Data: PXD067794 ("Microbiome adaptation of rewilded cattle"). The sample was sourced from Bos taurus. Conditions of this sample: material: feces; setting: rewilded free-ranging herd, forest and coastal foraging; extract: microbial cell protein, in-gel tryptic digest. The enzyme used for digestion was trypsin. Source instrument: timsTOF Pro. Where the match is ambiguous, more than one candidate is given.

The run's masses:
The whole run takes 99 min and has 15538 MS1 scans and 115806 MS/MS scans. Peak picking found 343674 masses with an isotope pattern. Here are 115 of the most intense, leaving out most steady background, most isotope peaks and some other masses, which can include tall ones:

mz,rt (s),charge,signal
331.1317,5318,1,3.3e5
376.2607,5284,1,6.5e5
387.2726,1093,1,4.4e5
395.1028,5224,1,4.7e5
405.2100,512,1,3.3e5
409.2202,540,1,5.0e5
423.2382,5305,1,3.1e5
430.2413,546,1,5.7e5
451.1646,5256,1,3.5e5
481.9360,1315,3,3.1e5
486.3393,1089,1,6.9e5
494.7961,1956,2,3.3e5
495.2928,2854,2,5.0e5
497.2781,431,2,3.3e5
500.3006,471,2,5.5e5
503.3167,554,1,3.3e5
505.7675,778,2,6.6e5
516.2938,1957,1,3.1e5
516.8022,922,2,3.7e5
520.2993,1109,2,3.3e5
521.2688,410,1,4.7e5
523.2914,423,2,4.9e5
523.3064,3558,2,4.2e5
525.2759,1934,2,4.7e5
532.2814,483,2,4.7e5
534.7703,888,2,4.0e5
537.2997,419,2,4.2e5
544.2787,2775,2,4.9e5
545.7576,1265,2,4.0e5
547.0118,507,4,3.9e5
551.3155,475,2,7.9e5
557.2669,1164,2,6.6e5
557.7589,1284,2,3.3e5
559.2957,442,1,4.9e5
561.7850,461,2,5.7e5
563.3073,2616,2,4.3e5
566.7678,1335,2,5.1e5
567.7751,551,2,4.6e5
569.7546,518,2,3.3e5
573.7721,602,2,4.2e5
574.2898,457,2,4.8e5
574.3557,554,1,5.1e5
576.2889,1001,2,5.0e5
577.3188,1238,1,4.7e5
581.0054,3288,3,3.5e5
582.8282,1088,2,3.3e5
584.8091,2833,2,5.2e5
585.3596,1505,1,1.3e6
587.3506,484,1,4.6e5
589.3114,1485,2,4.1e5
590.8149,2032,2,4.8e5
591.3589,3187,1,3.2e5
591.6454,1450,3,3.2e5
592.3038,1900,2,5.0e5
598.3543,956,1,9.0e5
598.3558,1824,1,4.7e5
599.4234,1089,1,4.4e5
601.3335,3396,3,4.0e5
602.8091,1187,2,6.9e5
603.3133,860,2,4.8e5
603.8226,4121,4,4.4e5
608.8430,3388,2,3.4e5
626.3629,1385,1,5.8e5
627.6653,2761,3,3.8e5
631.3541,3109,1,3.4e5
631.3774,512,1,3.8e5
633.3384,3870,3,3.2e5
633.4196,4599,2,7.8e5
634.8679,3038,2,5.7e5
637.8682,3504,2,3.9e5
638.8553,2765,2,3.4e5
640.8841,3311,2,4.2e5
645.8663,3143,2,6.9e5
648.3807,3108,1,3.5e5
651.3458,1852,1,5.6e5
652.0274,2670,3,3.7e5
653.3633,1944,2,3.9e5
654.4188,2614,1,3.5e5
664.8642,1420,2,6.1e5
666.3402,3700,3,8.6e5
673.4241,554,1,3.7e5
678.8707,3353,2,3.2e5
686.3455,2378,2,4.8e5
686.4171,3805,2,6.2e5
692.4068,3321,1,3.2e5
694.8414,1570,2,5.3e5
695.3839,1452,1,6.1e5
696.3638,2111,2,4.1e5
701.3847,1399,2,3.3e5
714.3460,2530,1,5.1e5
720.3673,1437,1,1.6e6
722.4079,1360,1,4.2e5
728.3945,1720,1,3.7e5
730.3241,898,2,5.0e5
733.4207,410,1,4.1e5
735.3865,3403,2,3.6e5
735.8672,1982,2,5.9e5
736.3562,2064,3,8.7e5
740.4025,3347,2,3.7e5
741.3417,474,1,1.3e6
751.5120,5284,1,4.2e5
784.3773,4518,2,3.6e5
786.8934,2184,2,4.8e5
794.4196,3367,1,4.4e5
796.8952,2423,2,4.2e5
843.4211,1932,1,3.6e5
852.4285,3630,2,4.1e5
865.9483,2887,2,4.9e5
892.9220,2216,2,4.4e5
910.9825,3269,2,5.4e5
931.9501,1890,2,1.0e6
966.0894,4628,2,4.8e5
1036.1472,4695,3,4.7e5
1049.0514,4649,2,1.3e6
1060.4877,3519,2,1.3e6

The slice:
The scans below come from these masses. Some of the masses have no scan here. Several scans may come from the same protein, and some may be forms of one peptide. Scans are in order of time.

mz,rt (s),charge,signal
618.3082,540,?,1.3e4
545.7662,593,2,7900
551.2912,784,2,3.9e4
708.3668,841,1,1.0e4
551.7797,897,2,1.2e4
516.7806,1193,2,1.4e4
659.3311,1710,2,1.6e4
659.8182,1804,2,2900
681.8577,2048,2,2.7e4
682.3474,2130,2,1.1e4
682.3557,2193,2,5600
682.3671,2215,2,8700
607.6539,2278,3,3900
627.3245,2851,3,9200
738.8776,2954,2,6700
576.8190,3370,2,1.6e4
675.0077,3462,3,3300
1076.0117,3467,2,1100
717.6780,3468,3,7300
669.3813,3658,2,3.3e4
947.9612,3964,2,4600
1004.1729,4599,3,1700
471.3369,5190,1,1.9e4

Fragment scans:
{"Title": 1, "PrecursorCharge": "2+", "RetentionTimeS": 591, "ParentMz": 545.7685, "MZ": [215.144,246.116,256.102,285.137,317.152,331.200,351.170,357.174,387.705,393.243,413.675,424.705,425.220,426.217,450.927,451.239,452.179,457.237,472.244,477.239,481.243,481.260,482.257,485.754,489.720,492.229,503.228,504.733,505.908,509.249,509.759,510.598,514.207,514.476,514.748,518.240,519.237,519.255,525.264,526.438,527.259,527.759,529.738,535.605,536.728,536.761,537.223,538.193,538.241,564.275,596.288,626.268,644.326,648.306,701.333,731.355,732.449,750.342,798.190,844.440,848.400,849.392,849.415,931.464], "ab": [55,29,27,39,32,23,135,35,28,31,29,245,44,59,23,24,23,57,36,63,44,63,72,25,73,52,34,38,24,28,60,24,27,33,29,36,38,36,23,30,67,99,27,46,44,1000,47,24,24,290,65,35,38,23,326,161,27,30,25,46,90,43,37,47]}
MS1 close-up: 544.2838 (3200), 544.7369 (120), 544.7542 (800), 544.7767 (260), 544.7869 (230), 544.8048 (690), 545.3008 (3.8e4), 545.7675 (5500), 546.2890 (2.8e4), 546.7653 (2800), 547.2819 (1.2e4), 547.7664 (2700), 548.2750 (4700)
Suggested sequence: ELFHSSSGAR - 98%
Source protein: Integrin subunit alpha M (ITGAM, A0AAA9TSI5)
Peaks accounted for:
y(5)+: 477.239
y(6)+: 564.275
y(8)+: 848.400
y(8)++: 424.705
y(9)++: 481.243
b(4)+: 527.259
b(6)+: 701.333
b(6)++: 351.170
y(9)-H2O++: 472.244
b(4)-H2O+: 509.249
b(5)-H2O+: 596.288
p-H2O++: 536.761
internal FH: 285.137

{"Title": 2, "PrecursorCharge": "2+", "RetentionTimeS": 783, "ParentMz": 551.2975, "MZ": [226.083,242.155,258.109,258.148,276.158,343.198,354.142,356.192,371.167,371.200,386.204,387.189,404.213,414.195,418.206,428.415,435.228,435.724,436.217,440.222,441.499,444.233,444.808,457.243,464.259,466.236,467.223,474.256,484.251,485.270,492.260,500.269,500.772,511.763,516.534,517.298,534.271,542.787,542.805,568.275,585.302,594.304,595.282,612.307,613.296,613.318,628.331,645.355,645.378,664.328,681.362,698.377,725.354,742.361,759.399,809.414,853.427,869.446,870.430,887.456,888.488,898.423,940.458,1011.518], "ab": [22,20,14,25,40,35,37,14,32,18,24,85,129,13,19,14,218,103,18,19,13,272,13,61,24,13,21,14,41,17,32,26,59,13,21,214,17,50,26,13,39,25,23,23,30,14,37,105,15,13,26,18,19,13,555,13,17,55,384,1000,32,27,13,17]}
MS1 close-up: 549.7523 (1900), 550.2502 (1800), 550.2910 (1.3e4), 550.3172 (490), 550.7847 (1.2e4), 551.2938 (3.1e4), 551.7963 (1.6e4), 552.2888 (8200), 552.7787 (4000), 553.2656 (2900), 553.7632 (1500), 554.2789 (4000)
Suggested sequence: TIQNQLQEK - 99%
Source protein: Integrin subunit alpha M (ITGAM, A0AAA9TSI5)
Peaks accounted for:
y(2)+: 276.158
y(3)+: 404.213
y(4)+: 517.298
y(5)+: 645.355
y(6)+: 759.399
y(7)+: 887.456
y(7)++: 444.233
y(8)++: 500.772
b(3)+: 343.198
b(4)+: 457.243
b(5)+: 585.302
b(6)+: 698.377
y(2)-H2O+: 258.148
y(3)-H2O+: 386.204
y(3)-NH3+: 387.189
y(4)-NH3+: 500.269
y(5)-NH3+: 628.331
y(6)-NH3+: 742.361
y(6)-H2O++: 371.200
y(7)-H2O+: 869.446
y(7)-NH3+: 870.430
y(7)-H2O++: 435.228
y(7)-NH3++: 435.724
y(8)-NH3++: 492.260
b(4)-NH3+: 440.222
b(5)-NH3+: 568.275
b(6)-NH3+: 681.362
b(7)-NH3+: 809.414
p-NH3++: 542.787
internal QE: 258.109
internal IQN: 356.192
internal QNQ: 371.167
internal IQNQ: 484.251

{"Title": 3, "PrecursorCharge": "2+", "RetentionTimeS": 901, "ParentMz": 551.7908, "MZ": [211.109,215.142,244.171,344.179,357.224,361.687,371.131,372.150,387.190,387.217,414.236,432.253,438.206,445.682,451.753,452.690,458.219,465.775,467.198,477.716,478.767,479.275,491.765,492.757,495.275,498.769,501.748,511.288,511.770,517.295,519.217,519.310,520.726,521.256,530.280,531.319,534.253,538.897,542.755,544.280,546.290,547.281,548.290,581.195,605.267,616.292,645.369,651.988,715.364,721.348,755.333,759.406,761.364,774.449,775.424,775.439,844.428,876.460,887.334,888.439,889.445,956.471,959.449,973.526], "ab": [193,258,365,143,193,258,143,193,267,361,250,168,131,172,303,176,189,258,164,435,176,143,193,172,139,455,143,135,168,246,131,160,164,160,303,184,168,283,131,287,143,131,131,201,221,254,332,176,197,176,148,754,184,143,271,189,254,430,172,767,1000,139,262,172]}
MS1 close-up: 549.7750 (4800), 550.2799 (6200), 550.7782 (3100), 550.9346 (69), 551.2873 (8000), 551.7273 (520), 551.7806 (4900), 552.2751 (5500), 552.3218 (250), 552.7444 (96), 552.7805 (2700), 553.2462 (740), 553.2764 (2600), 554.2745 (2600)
Against scan 2, this peptide measures about 0.99 Da heavier. Recurring here: scan 2's y(4)+, y(5)+ and y(6)+. Shifted by that mass: that scan's b(3)+ to 344.179, b(4)+ to 458.219, y(7)+ to 888.439.
Suggested sequence: TIQ[+0.9840]NQLQEK - 98%
Source protein: Integrin subunit alpha M (ITGAM, A0AAA9TSI5)
Peaks accounted for:
y(4)+: 517.295
y(5)+: 645.369
y(6)+: 759.406
y(7)+: 888.439
b(2)+: 215.142
b(3)+: 344.179
b(4)+: 458.219
b(8)+: 956.471
y(3)-NH3+: 387.190
y(8)-NH3++: 492.757
internal Q[+0.9840]NQ: 372.150

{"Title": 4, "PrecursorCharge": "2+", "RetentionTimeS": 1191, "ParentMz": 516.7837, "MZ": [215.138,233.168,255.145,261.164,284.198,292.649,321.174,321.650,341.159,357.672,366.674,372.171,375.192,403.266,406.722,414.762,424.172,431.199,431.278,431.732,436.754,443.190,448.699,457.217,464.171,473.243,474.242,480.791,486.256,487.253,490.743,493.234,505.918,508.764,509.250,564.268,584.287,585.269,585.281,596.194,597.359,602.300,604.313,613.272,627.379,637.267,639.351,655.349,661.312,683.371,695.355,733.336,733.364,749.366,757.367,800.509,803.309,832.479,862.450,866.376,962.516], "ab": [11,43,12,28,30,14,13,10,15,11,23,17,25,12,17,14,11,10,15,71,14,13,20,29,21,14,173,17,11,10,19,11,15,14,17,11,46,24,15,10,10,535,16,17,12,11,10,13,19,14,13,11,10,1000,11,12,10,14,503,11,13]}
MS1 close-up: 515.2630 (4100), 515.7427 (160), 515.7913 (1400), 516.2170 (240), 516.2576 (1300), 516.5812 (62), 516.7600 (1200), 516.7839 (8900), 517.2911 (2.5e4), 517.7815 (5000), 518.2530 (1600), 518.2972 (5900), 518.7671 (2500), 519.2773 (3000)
Suggested sequence: AVIFQNNAR - 98%
Source protein: Integrin subunit alpha M (ITGAM, A0AAA9TSI5)
Peaks accounted for:
y(4)+: 474.242
y(5)+: 602.300
y(6)+: 749.366
y(6)++: 375.192
y(7)+: 862.450
y(7)++: 431.732
b(3)+: 284.198
y(4)-NH3+: 457.217
y(5)-NH3+: 585.269
y(6)-NH3++: 366.674
b(6)-H2O+: 655.349

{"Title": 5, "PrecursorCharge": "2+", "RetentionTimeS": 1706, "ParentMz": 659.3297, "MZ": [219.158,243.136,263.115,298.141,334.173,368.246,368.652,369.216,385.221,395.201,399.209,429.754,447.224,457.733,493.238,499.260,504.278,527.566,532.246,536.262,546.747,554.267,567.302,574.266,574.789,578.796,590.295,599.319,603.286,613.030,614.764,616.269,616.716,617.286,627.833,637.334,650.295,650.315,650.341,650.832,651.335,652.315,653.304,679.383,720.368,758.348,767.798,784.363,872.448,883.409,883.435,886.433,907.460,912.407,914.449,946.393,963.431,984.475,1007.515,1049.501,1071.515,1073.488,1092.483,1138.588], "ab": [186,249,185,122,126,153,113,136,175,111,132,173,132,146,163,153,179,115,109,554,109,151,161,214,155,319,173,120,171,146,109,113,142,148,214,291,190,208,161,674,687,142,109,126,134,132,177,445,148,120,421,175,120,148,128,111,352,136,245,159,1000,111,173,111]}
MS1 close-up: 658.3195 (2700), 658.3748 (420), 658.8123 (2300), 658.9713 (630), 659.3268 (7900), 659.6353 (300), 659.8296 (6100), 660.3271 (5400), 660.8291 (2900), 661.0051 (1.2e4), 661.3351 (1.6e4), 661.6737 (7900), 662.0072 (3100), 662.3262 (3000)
Suggested sequence: FVSTVM[+15.9949]SQFQK - 99%
Source protein: Integrin subunit alpha M (ITGAM, A0AAA9TSI5)
Peaks accounted for:
y(5)+: 637.334
y(6)+: 784.363
y(7)+: 883.435
y(8)+: 984.475
y(9)+: 1071.515
y(9)++: 536.262
b(3)+: 334.173
y(6)-CH4SO+: 720.368
y(9)-CH4SO+: 1007.515
p-H2O++: 650.315

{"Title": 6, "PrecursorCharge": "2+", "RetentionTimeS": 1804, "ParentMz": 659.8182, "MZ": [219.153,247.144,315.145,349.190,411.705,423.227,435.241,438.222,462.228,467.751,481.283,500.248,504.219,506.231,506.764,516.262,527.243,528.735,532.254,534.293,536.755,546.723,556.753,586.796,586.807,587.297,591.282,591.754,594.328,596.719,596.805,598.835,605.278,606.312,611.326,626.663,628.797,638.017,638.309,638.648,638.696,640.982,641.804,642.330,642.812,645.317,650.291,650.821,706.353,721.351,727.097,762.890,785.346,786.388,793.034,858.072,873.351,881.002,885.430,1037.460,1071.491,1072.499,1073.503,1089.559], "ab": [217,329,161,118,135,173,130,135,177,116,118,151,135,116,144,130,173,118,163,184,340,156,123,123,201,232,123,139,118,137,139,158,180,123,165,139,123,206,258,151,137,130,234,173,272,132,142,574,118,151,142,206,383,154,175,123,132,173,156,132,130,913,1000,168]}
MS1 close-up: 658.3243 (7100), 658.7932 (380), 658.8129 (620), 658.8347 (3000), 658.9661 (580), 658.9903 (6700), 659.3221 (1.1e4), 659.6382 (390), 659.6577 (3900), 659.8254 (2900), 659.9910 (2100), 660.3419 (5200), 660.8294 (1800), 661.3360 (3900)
Suggested sequence: no reliable match

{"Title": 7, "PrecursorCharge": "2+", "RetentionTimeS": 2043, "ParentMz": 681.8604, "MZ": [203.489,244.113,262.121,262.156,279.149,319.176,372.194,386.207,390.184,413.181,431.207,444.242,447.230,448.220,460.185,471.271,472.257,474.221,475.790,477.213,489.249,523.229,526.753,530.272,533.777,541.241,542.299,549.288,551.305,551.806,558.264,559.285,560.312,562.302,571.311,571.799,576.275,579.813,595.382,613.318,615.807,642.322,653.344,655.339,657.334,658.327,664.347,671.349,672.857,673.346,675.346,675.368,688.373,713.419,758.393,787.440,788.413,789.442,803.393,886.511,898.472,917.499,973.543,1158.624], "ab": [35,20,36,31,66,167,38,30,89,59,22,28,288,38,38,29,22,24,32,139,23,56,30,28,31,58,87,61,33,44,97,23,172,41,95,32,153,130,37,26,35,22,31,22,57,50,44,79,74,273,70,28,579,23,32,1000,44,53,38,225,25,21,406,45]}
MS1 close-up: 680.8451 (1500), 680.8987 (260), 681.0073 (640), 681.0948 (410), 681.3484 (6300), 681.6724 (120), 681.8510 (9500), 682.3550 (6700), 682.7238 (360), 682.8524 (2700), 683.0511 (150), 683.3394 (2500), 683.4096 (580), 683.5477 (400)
Suggested sequence: GFGQSVVQIQGSR - 99%
Source protein: Integrin subunit alpha M (ITGAM, A0AAA9TSI5)
Peaks accounted for:
y(2)+: 262.156
y(3)+: 319.176
y(4)+: 447.230
y(5)+: 560.312
y(6)+: 688.373
y(7)+: 787.440
y(8)+: 886.511
y(9)+: 973.543
y(10)++: 551.305
y(11)+: 1158.624
y(11)++: 579.813
y(12)++: 653.344
b(3)+: 262.121
b(4)+: 390.184
b(5)+: 477.213
b(6)+: 576.275
b(7)+: 675.346
b(8)+: 803.393
y(5)-H2O+: 542.299
y(6)-NH3+: 671.349
y(11)-NH3++: 571.311
b(3)-H2O+: 244.113
b(5)-NH3+: 460.185
b(6)-H2O+: 558.264
b(7)-H2O+: 657.334
b(7)-NH3+: 658.327
b(9)-H2O+: 898.472
p-H2O++: 672.857
p-NH3++: 673.346
y(10)++ M+1: 551.806

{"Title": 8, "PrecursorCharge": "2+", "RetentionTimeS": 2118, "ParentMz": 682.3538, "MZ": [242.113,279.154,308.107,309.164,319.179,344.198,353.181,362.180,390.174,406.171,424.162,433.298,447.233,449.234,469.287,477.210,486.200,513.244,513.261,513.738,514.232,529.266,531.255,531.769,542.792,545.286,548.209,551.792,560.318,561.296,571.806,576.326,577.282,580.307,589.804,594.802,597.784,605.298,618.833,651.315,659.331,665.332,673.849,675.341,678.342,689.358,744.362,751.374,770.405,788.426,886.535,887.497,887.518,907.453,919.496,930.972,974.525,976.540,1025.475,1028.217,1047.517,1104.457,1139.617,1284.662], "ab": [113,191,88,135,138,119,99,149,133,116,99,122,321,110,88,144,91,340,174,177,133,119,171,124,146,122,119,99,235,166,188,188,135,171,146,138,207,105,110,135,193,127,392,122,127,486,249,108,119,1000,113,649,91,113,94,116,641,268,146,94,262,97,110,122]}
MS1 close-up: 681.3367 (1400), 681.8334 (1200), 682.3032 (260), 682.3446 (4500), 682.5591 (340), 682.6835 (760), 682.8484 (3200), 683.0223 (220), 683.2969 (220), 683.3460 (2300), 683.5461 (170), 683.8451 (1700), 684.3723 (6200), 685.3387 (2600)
Against scan 7, the neutral mass is about 0.99 Da heavier. Recurring here: that scan's b(4)+, b(5)+, b(7)+, y(3)+, y(4)+ and y(5)+. Shifted by that mass, divided by the ion's charge: that scan's y(6)+ to 689.358, y(7)+ to 788.426, y(8)+ to 887.497, y(9)+ to 974.525, y(10)++ to 551.792.
Suggested sequence: GFGQSVVQ[+0.9840]IQGSR - 95%
Source protein: Integrin subunit alpha M (ITGAM, A0AAA9TSI5)
Peaks accounted for:
y(3)+: 319.179
y(4)+: 447.233
y(5)+: 560.318
y(6)+: 689.358
y(7)+: 788.426
y(8)+: 887.497
y(9)+: 974.525
y(10)++: 551.792
y(11)++: 580.307
b(4)+: 390.174
b(5)+: 477.210
b(7)+: 675.341
y(7)-H2O+: 770.405
y(10)-H2O++: 542.792
a(4)+: 362.180
p-NH3++: 673.849

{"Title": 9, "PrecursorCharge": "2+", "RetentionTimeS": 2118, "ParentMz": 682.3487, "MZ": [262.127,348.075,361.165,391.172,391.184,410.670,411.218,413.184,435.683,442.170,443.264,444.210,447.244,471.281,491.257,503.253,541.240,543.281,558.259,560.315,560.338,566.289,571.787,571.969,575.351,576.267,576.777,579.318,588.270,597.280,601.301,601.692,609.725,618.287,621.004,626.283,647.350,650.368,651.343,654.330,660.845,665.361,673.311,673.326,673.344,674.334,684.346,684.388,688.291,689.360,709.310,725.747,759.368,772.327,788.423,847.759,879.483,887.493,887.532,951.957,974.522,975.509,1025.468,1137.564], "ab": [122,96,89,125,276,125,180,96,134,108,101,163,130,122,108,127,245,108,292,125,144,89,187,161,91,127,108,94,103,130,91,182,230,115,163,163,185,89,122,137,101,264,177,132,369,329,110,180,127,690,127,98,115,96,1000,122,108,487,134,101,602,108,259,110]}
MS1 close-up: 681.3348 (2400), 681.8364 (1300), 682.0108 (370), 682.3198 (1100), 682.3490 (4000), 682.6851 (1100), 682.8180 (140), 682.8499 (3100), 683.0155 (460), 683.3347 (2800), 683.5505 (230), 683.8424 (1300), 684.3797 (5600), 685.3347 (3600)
Same precursor as scan 8 and at about the same time. Shared peaks include scan 8's y(5)+, y(6)+, y(7)+, y(8)+ and y(9)+.
Suggested sequence: GFGQSVVQ[+0.9840]IQGSR - 80%
Source protein: Integrin subunit alpha M (ITGAM, A0AAA9TSI5), if the peptide is right
Peaks accounted for:
y(5)+: 560.315
y(6)+: 689.360
y(7)+: 788.423
y(8)+: 887.493
y(9)+: 974.522
b(6)+: 576.267
y(5)-NH3+: 543.281
y(11)-NH3++: 571.787
b(6)-H2O+: 558.259
p-H2O++: 673.344

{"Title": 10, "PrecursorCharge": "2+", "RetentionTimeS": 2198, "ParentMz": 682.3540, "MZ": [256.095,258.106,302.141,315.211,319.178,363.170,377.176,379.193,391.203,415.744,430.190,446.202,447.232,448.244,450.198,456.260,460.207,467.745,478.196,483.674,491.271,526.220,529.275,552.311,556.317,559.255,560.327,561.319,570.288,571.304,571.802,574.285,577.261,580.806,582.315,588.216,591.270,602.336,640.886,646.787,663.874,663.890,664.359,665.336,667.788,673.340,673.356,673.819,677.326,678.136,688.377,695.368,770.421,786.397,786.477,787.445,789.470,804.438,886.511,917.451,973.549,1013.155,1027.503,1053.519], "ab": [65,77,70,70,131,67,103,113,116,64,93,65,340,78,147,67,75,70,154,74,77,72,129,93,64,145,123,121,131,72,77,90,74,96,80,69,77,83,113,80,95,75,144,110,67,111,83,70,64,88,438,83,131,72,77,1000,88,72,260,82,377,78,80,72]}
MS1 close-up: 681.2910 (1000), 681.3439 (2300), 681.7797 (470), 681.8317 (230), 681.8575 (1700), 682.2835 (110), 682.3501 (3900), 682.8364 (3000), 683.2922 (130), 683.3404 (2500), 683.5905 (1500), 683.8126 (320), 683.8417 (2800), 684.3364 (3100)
Against scan 7, the neutral mass is about 0.99 Da heavier. Shared peaks include scan 7's y(3)+, y(4)+, y(6)+, y(7)+, y(8)+ and y(9)+. Shifted by that mass: that scan's b(5)+ to 478.196, b(6)+ to 577.261.
Suggested sequence: GFGQ[+0.9840]SVVQIQGSR - 90%
Source protein: Integrin subunit alpha M (ITGAM, A0AAA9TSI5)
Peaks accounted for:
y(3)+: 319.178
y(4)+: 447.232
y(6)+: 688.377
y(7)+: 787.445
y(8)+: 886.511
y(9)+: 973.549
b(5)+: 478.196
b(6)+: 577.261
y(7)-NH3+: 770.421
y(11)-H2O++: 571.304
y(11)-NH3++: 571.802
b(6)-H2O+: 559.255
a(5)+: 450.198

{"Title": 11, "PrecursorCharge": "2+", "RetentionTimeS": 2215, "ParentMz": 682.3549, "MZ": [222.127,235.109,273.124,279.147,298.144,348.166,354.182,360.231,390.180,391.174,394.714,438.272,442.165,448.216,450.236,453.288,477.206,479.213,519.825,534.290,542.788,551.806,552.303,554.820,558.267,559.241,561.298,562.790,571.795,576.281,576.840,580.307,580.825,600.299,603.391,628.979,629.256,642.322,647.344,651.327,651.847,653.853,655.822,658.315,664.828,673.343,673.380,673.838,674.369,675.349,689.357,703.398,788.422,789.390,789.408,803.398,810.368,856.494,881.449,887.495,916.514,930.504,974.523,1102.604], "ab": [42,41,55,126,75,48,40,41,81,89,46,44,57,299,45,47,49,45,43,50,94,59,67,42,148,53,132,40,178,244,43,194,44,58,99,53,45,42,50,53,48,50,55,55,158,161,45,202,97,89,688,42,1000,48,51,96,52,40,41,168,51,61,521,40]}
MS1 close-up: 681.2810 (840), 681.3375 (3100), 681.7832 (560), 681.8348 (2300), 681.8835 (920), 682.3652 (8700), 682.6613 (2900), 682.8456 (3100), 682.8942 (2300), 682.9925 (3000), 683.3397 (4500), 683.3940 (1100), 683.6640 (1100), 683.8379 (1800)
Same precursor as scan 8, but 2 min later. A modification may sit on another residue here, which would move the fragments between the two sites. Shared peaks include that scan's b(4)+, b(5)+, b(7)+, y(6)+, y(7)+, y(8)+, y(9)+ and y(11)++.
Suggested sequence: GFGQSVVQIQ[+0.9840]GSR - 95%
Source protein: Integrin subunit alpha M (ITGAM, A0AAA9TSI5)
Peaks accounted for:
y(4)+: 448.216
y(5)+: 561.298
y(6)+: 689.357
y(7)+: 788.422
y(7)++: 394.714
y(8)+: 887.495
y(9)+: 974.523
y(10)+: 1102.604
y(10)++: 551.806
y(11)++: 580.307
y(12)++: 653.853
b(4)+: 390.180
b(5)+: 477.206
b(6)+: 576.281
b(7)+: 675.349
b(8)+: 803.398
y(10)-H2O++: 542.788
y(11)-NH3++: 571.795
b(6)-H2O+: 558.267
b(6)-NH3+: 559.241
b(7)-NH3+: 658.315
p-H2O++: 673.343
p-NH3++: 673.838
y(10)++ M+1: 552.303

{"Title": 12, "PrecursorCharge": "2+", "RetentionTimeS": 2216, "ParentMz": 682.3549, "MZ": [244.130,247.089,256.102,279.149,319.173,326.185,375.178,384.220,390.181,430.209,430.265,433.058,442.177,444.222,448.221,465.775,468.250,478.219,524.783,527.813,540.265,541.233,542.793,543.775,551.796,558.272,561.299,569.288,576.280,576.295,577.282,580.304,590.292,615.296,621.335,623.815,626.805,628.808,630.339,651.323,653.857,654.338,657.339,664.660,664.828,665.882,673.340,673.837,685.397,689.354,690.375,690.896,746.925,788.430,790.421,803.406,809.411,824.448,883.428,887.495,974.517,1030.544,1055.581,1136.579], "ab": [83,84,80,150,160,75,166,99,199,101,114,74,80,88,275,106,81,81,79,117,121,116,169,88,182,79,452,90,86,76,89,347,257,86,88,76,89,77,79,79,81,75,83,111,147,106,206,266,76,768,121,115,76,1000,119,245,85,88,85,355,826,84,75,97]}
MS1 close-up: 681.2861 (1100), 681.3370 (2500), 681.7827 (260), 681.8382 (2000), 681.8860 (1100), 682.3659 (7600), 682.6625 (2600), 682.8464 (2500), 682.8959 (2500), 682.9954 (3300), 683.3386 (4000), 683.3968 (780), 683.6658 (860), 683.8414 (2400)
Same precursor as scan 11 and at about the same time. Shared peaks include that scan's y(4)+, y(5)+, y(6)+, y(7)+, y(8)+, y(9)+, y(10)++ and y(11)++.
Suggested sequence: GFGQSVVQIQ[+0.9840]GSR - 99%
Source protein: Integrin subunit alpha M (ITGAM, A0AAA9TSI5)
Peaks accounted for:
y(3)+: 319.173
y(4)+: 448.221
y(5)+: 561.299
y(6)+: 689.354
y(7)+: 788.430
y(8)+: 887.495
y(9)+: 974.517
y(10)++: 551.796
y(11)++: 580.304
b(4)+: 390.181
b(6)+: 576.280
b(8)+: 803.406
y(4)-H2O+: 430.209
y(10)-H2O++: 542.793
b(6)-H2O+: 558.272
b(7)-H2O+: 657.339
p-H2O++: 673.340
p-NH3++: 673.837

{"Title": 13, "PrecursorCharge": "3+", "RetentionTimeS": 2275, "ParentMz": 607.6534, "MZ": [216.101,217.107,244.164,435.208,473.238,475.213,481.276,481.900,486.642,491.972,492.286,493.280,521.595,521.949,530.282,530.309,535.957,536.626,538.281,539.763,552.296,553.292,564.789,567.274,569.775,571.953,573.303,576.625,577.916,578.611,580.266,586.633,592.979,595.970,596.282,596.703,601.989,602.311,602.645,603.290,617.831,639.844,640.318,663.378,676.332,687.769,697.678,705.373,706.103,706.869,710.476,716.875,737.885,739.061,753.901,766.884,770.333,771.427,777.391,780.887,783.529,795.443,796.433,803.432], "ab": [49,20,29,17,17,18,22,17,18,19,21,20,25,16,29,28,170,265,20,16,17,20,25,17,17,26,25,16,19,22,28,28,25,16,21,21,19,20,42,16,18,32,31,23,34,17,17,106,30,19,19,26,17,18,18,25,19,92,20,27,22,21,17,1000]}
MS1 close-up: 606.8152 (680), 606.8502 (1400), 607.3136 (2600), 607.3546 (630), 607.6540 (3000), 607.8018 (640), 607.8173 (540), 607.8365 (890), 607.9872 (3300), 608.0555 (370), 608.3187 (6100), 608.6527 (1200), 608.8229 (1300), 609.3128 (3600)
Suggested sequence: SQPVLKVEATM[+15.9949]EFTPK - 80%
Source protein: Integrin subunit alpha M (ITGAM, A0AAA9TSI5), if the peptide is right
Peaks accounted for:
y(2)+: 244.164
y(4)+: 492.286
y(7)++: 435.208
y(12)++: 705.373
y(14)++: 803.432
y(14)+++: 535.957
b(2)+: 216.101
y(11)-NH3++: 640.318
b(14)-NH3++: 780.887
p-NH3+++: 601.989

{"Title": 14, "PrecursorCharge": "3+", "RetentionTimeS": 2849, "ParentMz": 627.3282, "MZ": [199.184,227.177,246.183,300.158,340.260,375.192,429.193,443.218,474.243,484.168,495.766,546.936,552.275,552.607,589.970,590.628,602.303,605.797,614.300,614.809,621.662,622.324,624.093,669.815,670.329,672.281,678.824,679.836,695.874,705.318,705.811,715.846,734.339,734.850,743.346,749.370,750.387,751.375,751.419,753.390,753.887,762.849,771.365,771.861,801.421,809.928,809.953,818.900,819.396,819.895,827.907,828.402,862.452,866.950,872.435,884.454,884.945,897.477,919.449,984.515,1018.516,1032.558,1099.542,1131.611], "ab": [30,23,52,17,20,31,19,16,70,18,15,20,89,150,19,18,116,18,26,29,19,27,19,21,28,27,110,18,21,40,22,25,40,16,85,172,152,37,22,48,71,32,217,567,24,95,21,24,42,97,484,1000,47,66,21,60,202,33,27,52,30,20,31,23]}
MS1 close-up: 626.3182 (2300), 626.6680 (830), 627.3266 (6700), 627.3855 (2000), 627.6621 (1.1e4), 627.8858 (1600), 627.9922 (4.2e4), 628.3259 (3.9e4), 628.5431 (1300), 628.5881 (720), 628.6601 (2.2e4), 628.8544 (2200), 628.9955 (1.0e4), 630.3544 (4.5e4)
Relative to scan 4, the neutral mass is about 847.41 Da heavier. The peaks in common include that scan's y(4)+, y(5)+, y(6)+, y(6)++ and y(7)+. Moved by the same mass: scan 4's b(3)+ to 1131.611 (b(10)+ here).
Suggested sequence: FNLDTEKAVIFQNNAR - 99%
Source protein: Integrin subunit alpha M (ITGAM, A0AAA9TSI5)
Peaks accounted for:
y(4)+: 474.243
y(5)+: 602.303
y(6)+: 749.370
y(6)++: 375.192
y(7)+: 862.452
y(9)+: 1032.558
y(12)++: 695.874
y(13)++: 753.390
y(14)++: 809.928
y(15)++: 866.950
b(8)+: 919.449
b(9)+: 1018.516
b(10)+: 1131.611
y(14)-NH3++: 801.421
p-NH3+++: 621.662
y(13)++ M+1: 753.887

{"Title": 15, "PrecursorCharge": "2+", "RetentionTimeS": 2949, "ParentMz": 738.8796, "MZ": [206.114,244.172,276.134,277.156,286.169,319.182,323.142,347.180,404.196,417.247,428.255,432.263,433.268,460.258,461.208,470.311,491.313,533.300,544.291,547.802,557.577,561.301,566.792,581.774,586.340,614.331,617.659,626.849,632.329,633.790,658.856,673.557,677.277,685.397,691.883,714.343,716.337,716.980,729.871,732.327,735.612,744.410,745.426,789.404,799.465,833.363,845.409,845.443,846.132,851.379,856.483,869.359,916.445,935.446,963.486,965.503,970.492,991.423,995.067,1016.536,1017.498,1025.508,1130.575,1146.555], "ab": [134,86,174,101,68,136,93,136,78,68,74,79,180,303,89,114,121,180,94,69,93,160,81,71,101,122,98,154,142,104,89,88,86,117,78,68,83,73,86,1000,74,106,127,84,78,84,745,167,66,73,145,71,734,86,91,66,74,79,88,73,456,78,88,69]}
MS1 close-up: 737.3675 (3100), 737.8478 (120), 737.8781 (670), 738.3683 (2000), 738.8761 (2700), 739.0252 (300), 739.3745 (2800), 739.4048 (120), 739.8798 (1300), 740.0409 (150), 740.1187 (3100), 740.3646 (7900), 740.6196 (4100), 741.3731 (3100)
Suggested sequence: FGAALTALGDVNGDR - 99%
Source protein: Integrin subunit alpha M (ITGAM, A0AAA9TSI5)
Peaks accounted for:
y(4)+: 461.208
y(7)+: 732.327
y(8)+: 845.409
y(9)+: 916.445
y(10)+: 1017.498
b(3)+: 276.134
b(5)+: 460.258
b(6)+: 561.301
b(7)+: 632.329
b(8)+: 745.426
b(11)+: 1016.536
b(12)+: 1130.575
b(7)-H2O+: 614.331
p-H2O++: 729.871

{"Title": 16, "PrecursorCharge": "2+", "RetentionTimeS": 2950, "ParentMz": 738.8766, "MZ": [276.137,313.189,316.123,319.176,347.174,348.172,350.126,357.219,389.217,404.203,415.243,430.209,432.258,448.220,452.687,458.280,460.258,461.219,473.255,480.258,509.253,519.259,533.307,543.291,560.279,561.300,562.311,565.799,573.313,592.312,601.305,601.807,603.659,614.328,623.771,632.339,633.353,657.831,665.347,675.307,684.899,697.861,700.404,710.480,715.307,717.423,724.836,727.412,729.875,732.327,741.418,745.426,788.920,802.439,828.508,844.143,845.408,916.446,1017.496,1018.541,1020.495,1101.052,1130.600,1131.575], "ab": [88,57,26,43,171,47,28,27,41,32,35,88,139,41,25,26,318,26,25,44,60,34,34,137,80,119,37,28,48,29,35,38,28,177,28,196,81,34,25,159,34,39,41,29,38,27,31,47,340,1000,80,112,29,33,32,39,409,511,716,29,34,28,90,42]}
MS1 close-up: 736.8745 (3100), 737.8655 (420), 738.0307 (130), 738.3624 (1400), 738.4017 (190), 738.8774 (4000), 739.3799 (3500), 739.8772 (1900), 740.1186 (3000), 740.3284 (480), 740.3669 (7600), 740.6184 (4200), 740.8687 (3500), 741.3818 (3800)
The same precursor as scan 15 and at about the same time. Recurring here: scan 15's b(7)+, b(8)+, b(12)+, y(4)+, y(7)+, y(8)+, y(9)+ and y(10)+.
Suggested sequence: FGAALTALGDVNGDR - 99%
Source protein: Integrin subunit alpha M (ITGAM, A0AAA9TSI5)
Peaks accounted for:
y(4)+: 461.219
y(5)+: 560.279
y(6)+: 675.307
y(7)+: 732.327
y(8)+: 845.408
y(9)+: 916.446
y(10)+: 1017.496
y(10)++: 509.253
y(11)++: 565.799
y(12)++: 601.305
y(14)++: 665.347
b(3)+: 276.137
b(4)+: 347.174
b(5)+: 460.258
b(6)+: 561.300
b(7)+: 632.339
b(8)+: 745.426
b(9)+: 802.439
b(12)+: 1130.600
y(7)-NH3+: 715.307
y(12)-H2O++: 592.312
b(6)-H2O+: 543.291
b(7)-H2O+: 614.328
b(8)-H2O+: 727.412
a(4)+: 319.176
a(6)+: 533.307
p-H2O++: 729.875
internal GAAL: 313.189
y(12)++ M+1: 601.807

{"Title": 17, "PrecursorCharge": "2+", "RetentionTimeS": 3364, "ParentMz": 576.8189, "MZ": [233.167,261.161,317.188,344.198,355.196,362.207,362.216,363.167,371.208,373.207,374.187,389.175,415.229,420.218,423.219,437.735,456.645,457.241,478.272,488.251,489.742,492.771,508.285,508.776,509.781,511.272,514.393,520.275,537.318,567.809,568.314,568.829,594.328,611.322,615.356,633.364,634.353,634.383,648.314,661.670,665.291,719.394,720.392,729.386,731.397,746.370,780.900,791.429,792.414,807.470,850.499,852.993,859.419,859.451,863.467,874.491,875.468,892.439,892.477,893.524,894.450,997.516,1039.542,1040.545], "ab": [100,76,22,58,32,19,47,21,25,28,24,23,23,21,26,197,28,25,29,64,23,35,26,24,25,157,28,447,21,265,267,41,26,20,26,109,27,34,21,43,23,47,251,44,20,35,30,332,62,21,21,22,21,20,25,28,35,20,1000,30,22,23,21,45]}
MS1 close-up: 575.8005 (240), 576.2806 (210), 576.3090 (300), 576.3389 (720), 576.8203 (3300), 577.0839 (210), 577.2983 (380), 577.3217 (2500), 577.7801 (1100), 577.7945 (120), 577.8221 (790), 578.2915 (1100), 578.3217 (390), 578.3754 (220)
Suggested sequence: LFTASLPFEK - 99%
Source protein: Integrin subunit alpha M (ITGAM, A0AAA9TSI5)
Peaks accounted for:
y(3)+: 423.219
y(5)++: 317.188
y(6)+: 720.392
y(7)+: 791.429
y(8)+: 892.477
y(9)+: 1039.542
b(2)+: 261.161
b(3)+: 362.207
b(5)+: 520.275
b(6)+: 633.364
y(8)-H2O++: 437.735
y(9)-H2O++: 511.272
b(3)-H2O+: 344.198
b(4)-H2O+: 415.229
b(6)-H2O+: 615.356
a(2)+: 233.167
p-H2O++: 567.809
internal TASL: 373.207
p-H2O++ M+1: 568.314

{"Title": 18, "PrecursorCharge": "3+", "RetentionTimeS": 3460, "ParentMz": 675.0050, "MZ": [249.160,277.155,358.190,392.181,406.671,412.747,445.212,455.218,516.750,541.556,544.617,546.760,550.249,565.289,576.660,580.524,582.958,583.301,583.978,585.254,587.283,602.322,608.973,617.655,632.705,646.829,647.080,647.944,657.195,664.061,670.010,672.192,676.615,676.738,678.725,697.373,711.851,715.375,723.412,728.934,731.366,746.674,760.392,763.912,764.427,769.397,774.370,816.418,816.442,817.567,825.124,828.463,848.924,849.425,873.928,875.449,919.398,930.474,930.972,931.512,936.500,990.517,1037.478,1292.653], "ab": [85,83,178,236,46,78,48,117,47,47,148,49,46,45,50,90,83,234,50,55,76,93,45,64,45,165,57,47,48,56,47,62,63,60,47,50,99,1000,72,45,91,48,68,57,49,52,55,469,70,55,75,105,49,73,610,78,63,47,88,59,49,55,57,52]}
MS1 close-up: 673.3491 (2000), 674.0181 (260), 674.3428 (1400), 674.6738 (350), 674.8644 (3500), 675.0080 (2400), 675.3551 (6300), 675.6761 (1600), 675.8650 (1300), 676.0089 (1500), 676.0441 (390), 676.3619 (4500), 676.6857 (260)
Suggested sequence: YLDPLEYSDVIPEADRK - 99%
Source protein: Integrin subunit alpha M (ITGAM, A0AAA9TSI5)
Peaks accounted for:
y(6)+: 715.375
y(6)++: 358.190
y(7)+: 828.463
y(10)++: 565.289
y(11)+: 1292.653
y(11)++: 646.829
y(14)++: 816.418
y(14)+++: 544.617
y(15)++: 873.928
y(15)+++: 582.958
y(16)++: 930.474
b(2)+: 277.155
b(3)+: 392.181
b(5)+: 602.322
b(6)+: 731.366
y(6)-H2O+: 697.373
a(2)+: 249.160
internal DPLE: 455.218
y(16)++ M+1: 930.972

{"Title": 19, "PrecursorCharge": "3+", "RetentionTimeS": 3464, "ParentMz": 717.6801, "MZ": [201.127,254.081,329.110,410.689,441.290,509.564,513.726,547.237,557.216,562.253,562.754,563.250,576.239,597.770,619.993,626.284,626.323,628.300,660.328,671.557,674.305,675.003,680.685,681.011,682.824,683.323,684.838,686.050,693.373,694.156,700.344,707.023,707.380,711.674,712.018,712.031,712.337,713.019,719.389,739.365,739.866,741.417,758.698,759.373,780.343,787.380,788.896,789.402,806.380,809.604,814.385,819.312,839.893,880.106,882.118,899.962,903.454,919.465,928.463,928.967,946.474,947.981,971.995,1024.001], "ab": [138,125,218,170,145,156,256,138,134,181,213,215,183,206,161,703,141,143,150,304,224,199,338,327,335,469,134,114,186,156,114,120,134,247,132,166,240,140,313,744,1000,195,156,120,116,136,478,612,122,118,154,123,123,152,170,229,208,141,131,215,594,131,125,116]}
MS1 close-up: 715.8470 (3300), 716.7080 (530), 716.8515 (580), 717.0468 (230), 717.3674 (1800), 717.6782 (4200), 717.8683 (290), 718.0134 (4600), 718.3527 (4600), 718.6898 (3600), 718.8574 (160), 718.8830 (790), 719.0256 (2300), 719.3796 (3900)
Suggested sequence: DGSSDLVLIGAPHFYEQM[+15.9949]R - 90%
Source protein: Integrin subunit alpha M (ITGAM, A0AAA9TSI5)
Peaks accounted for:
y(7)++: 513.726
y(8)++: 562.253
y(9)++: 597.770
y(10)++: 626.284
y(11)++: 682.824
y(12)++: 739.365
y(13)++: 788.896
y(16)++: 946.474
y(17)+++: 660.328
b(7)+: 674.305
b(8)+: 787.380
b(4)-H2O+: 329.110
b(6)-H2O+: 557.216
p-H2O+++: 711.674
y(8)++ M+1: 562.754
y(11)++ M+1: 683.323
y(12)++ M+1: 739.866
y(13)++ M+1: 789.402

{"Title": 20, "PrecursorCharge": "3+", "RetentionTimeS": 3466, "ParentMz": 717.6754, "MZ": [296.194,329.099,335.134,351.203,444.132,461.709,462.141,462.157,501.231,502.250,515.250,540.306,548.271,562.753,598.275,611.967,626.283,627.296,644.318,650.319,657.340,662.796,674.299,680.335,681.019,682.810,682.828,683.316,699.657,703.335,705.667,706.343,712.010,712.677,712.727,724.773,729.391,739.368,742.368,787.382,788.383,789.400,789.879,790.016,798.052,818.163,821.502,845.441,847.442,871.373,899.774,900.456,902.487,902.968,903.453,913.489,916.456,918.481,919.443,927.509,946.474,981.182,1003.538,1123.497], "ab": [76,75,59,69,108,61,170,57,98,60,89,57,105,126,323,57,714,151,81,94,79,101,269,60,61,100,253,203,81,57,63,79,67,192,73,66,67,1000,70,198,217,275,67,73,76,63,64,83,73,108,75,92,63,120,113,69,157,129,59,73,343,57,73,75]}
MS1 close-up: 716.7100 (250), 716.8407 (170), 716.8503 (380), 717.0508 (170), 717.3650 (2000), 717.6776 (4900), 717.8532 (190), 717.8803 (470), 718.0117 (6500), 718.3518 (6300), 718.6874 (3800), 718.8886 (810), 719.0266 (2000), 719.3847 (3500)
Same precursor as scan 19 and at about the same time. Recurring here: scan 19's b(7)+, b(8)+, y(10)++, y(11)++, y(12)++ and y(16)++.
Suggested sequence: DGSSDLVLIGAPHFYEQM[+15.9949]R - 90%
Source protein: Integrin subunit alpha M (ITGAM, A0AAA9TSI5)
Peaks accounted for:
y(8)+: 1123.497
y(10)++: 626.283
y(11)++: 682.828
y(12)++: 739.368
y(14)++: 845.441
y(15)++: 902.968
y(16)++: 946.474
b(5)+: 462.141
b(7)+: 674.299
b(8)+: 787.382
b(9)+: 900.456
y(6)-H2O+: 871.373
b(5)-H2O+: 444.132
p-NH3+++: 712.010

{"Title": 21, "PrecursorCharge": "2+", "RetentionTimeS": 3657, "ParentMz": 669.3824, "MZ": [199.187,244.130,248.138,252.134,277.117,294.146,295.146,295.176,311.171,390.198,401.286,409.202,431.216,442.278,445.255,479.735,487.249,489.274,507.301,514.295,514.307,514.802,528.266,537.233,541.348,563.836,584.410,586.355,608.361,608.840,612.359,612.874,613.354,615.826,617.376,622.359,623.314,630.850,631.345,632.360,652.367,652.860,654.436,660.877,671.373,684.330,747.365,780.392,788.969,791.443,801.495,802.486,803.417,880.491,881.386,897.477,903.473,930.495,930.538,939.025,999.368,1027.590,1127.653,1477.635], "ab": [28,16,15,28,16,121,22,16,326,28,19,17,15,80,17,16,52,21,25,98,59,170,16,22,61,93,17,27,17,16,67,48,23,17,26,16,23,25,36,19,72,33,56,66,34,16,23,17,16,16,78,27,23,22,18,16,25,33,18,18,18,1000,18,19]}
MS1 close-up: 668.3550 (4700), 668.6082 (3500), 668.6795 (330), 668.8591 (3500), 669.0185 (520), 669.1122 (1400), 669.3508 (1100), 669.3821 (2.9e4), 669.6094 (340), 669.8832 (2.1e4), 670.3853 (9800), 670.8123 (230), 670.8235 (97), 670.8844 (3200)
Suggested sequence: NPVPEFLVGPIR - 99%
Source protein: Integrin subunit alpha M (ITGAM, A0AAA9TSI5)
Peaks accounted for:
y(4)+: 442.278
y(5)+: 541.348
y(6)+: 654.436
y(7)+: 801.495
y(8)+: 930.538
y(9)+: 1027.590
y(9)++: 514.295
y(10)++: 563.836
y(11)++: 612.359
b(3)+: 311.171
b(6)+: 684.330
b(3)-NH3+: 294.146
b(7)-NH3+: 780.392
p-NH3++: 660.877
internal EF: 277.117

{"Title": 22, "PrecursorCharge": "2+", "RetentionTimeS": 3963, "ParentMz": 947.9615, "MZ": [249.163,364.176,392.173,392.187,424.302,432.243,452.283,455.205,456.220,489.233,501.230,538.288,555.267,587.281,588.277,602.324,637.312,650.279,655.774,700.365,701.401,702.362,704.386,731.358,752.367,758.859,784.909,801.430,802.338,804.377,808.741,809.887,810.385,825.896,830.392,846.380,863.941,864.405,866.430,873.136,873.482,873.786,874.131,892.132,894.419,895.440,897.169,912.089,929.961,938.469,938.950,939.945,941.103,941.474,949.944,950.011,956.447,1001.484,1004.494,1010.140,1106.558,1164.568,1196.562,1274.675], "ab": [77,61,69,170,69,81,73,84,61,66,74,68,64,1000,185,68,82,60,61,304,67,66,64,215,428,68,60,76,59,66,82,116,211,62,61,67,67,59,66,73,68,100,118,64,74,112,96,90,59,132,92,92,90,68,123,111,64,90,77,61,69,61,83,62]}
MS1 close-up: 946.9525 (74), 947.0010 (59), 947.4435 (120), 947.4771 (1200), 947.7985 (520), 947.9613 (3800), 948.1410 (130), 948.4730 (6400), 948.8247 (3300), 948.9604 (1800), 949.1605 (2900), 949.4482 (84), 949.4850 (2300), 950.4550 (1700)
Compared with scan 18, this peptide measures about 128.08 Da lighter. Shared peaks include that scan's b(3)+, b(5)+ and b(6)+. Moved by the same mass, divided by the ion's charge: that scan's y(6)+ to 587.281 (y(5)+ here), y(7)+ to 700.365 (y(6)+ here), y(11)+ to 1164.568 (y(10)+ here), y(14)++ to 752.367 (y(13)++ here), y(15)++ to 809.887 (y(14)++ here).
Suggested sequence: YLDPLEYSDVIPEADR - 99%
Source protein: Integrin subunit alpha M (ITGAM, A0AAA9TSI5)
Peaks accounted for:
y(5)+: 587.281
y(6)+: 700.365
y(9)+: 1001.484
y(10)+: 1164.568
y(13)++: 752.367
y(14)++: 809.887
y(15)++: 866.430
b(3)+: 392.187
b(4)+: 489.233
b(5)+: 602.324
b(6)+: 731.358
b(7)+: 894.419
a(2)+: 249.163
p-H2O++: 938.950
y(14)++ M+1: 810.385

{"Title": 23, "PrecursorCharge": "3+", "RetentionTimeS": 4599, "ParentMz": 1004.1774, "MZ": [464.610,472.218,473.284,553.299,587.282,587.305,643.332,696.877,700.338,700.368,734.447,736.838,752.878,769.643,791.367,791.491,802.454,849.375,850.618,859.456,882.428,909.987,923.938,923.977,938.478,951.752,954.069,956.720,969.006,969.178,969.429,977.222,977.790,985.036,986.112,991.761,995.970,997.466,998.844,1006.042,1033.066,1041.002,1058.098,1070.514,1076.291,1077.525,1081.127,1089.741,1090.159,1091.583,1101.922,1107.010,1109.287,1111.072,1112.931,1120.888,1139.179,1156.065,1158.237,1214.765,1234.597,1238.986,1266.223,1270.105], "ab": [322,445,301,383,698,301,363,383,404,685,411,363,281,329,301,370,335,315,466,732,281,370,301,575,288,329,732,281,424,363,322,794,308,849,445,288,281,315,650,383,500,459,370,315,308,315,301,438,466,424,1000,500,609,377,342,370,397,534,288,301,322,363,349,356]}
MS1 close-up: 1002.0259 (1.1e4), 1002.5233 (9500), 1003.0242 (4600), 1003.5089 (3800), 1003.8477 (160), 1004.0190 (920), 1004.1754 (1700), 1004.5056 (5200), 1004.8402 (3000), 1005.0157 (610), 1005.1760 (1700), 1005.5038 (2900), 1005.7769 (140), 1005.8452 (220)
Suggested sequence: IM[+15.9949]IVITDGEKYLDPLEYSDVIPEADR - 60%
Source protein: Integrin subunit alpha M (ITGAM, A0AAA9TSI5), if the peptide is right
Peaks accounted for:
y(5)+: 587.282
y(6)+: 700.368
b(4)+: 473.284
b(8)+: 859.456
b(12)++: 696.877
b(16)++: 923.977
b(20)++: 1156.065
y(4)-H2O+: 472.218

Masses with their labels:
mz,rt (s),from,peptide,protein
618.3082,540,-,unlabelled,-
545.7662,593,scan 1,ELFHSSSGAR,ITGAM
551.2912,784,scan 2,TIQNQLQEK,ITGAM
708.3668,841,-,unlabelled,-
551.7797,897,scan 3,TIQ[+0.9840]NQLQEK,ITGAM
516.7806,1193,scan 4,AVIFQNNAR,ITGAM
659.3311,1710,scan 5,FVSTVM[+15.9949]SQFQK,ITGAM
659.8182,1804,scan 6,unlabelled,-
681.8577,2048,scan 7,GFGQSVVQIQGSR,ITGAM
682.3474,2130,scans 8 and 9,GFGQSVVQ[+0.9840]IQGSR,ITGAM
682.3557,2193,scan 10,GFGQ[+0.9840]SVVQIQGSR,ITGAM
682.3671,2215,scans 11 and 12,GFGQSVVQIQ[+0.9840]GSR,ITGAM
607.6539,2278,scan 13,SQPVLKVEATM[+15.9949]EFTPK (uncertain),"ITGAM, if the peptide is right"
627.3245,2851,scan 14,FNLDTEKAVIFQNNAR,ITGAM
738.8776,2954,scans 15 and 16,FGAALTALGDVNGDR,ITGAM
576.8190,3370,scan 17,LFTASLPFEK,ITGAM
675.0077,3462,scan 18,YLDPLEYSDVIPEADRK,ITGAM
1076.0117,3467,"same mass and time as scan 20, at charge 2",DGSSDLVLIGAPHFYEQM[+15.9949]R,ITGAM
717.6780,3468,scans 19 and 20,DGSSDLVLIGAPHFYEQM[+15.9949]R,ITGAM
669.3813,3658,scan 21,NPVPEFLVGPIR,ITGAM
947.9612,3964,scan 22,YLDPLEYSDVIPEADR,ITGAM
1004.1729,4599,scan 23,IM[+15.9949]IVITDGEKYLDPLEYSDVIPEADR (uncertain),"ITGAM, if the peptide is right"
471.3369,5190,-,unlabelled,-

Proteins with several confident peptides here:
- Scans 1, 2, 3, 4, 5, 7, 8, 10, 11, 12, 14, 15, 16, 17, 18, 19, 20, 21 and 22: 12 peptides of Integrin subunit alpha M (ITGAM, A0AAA9TSI5). These scans cover residues 17-45, 172-182, 208-219, 237-246, 262-278, 323-331, 469-487, 520-534 and 759-768 of its 1152 residues. Scans 9, 13 and 23 may belong here too.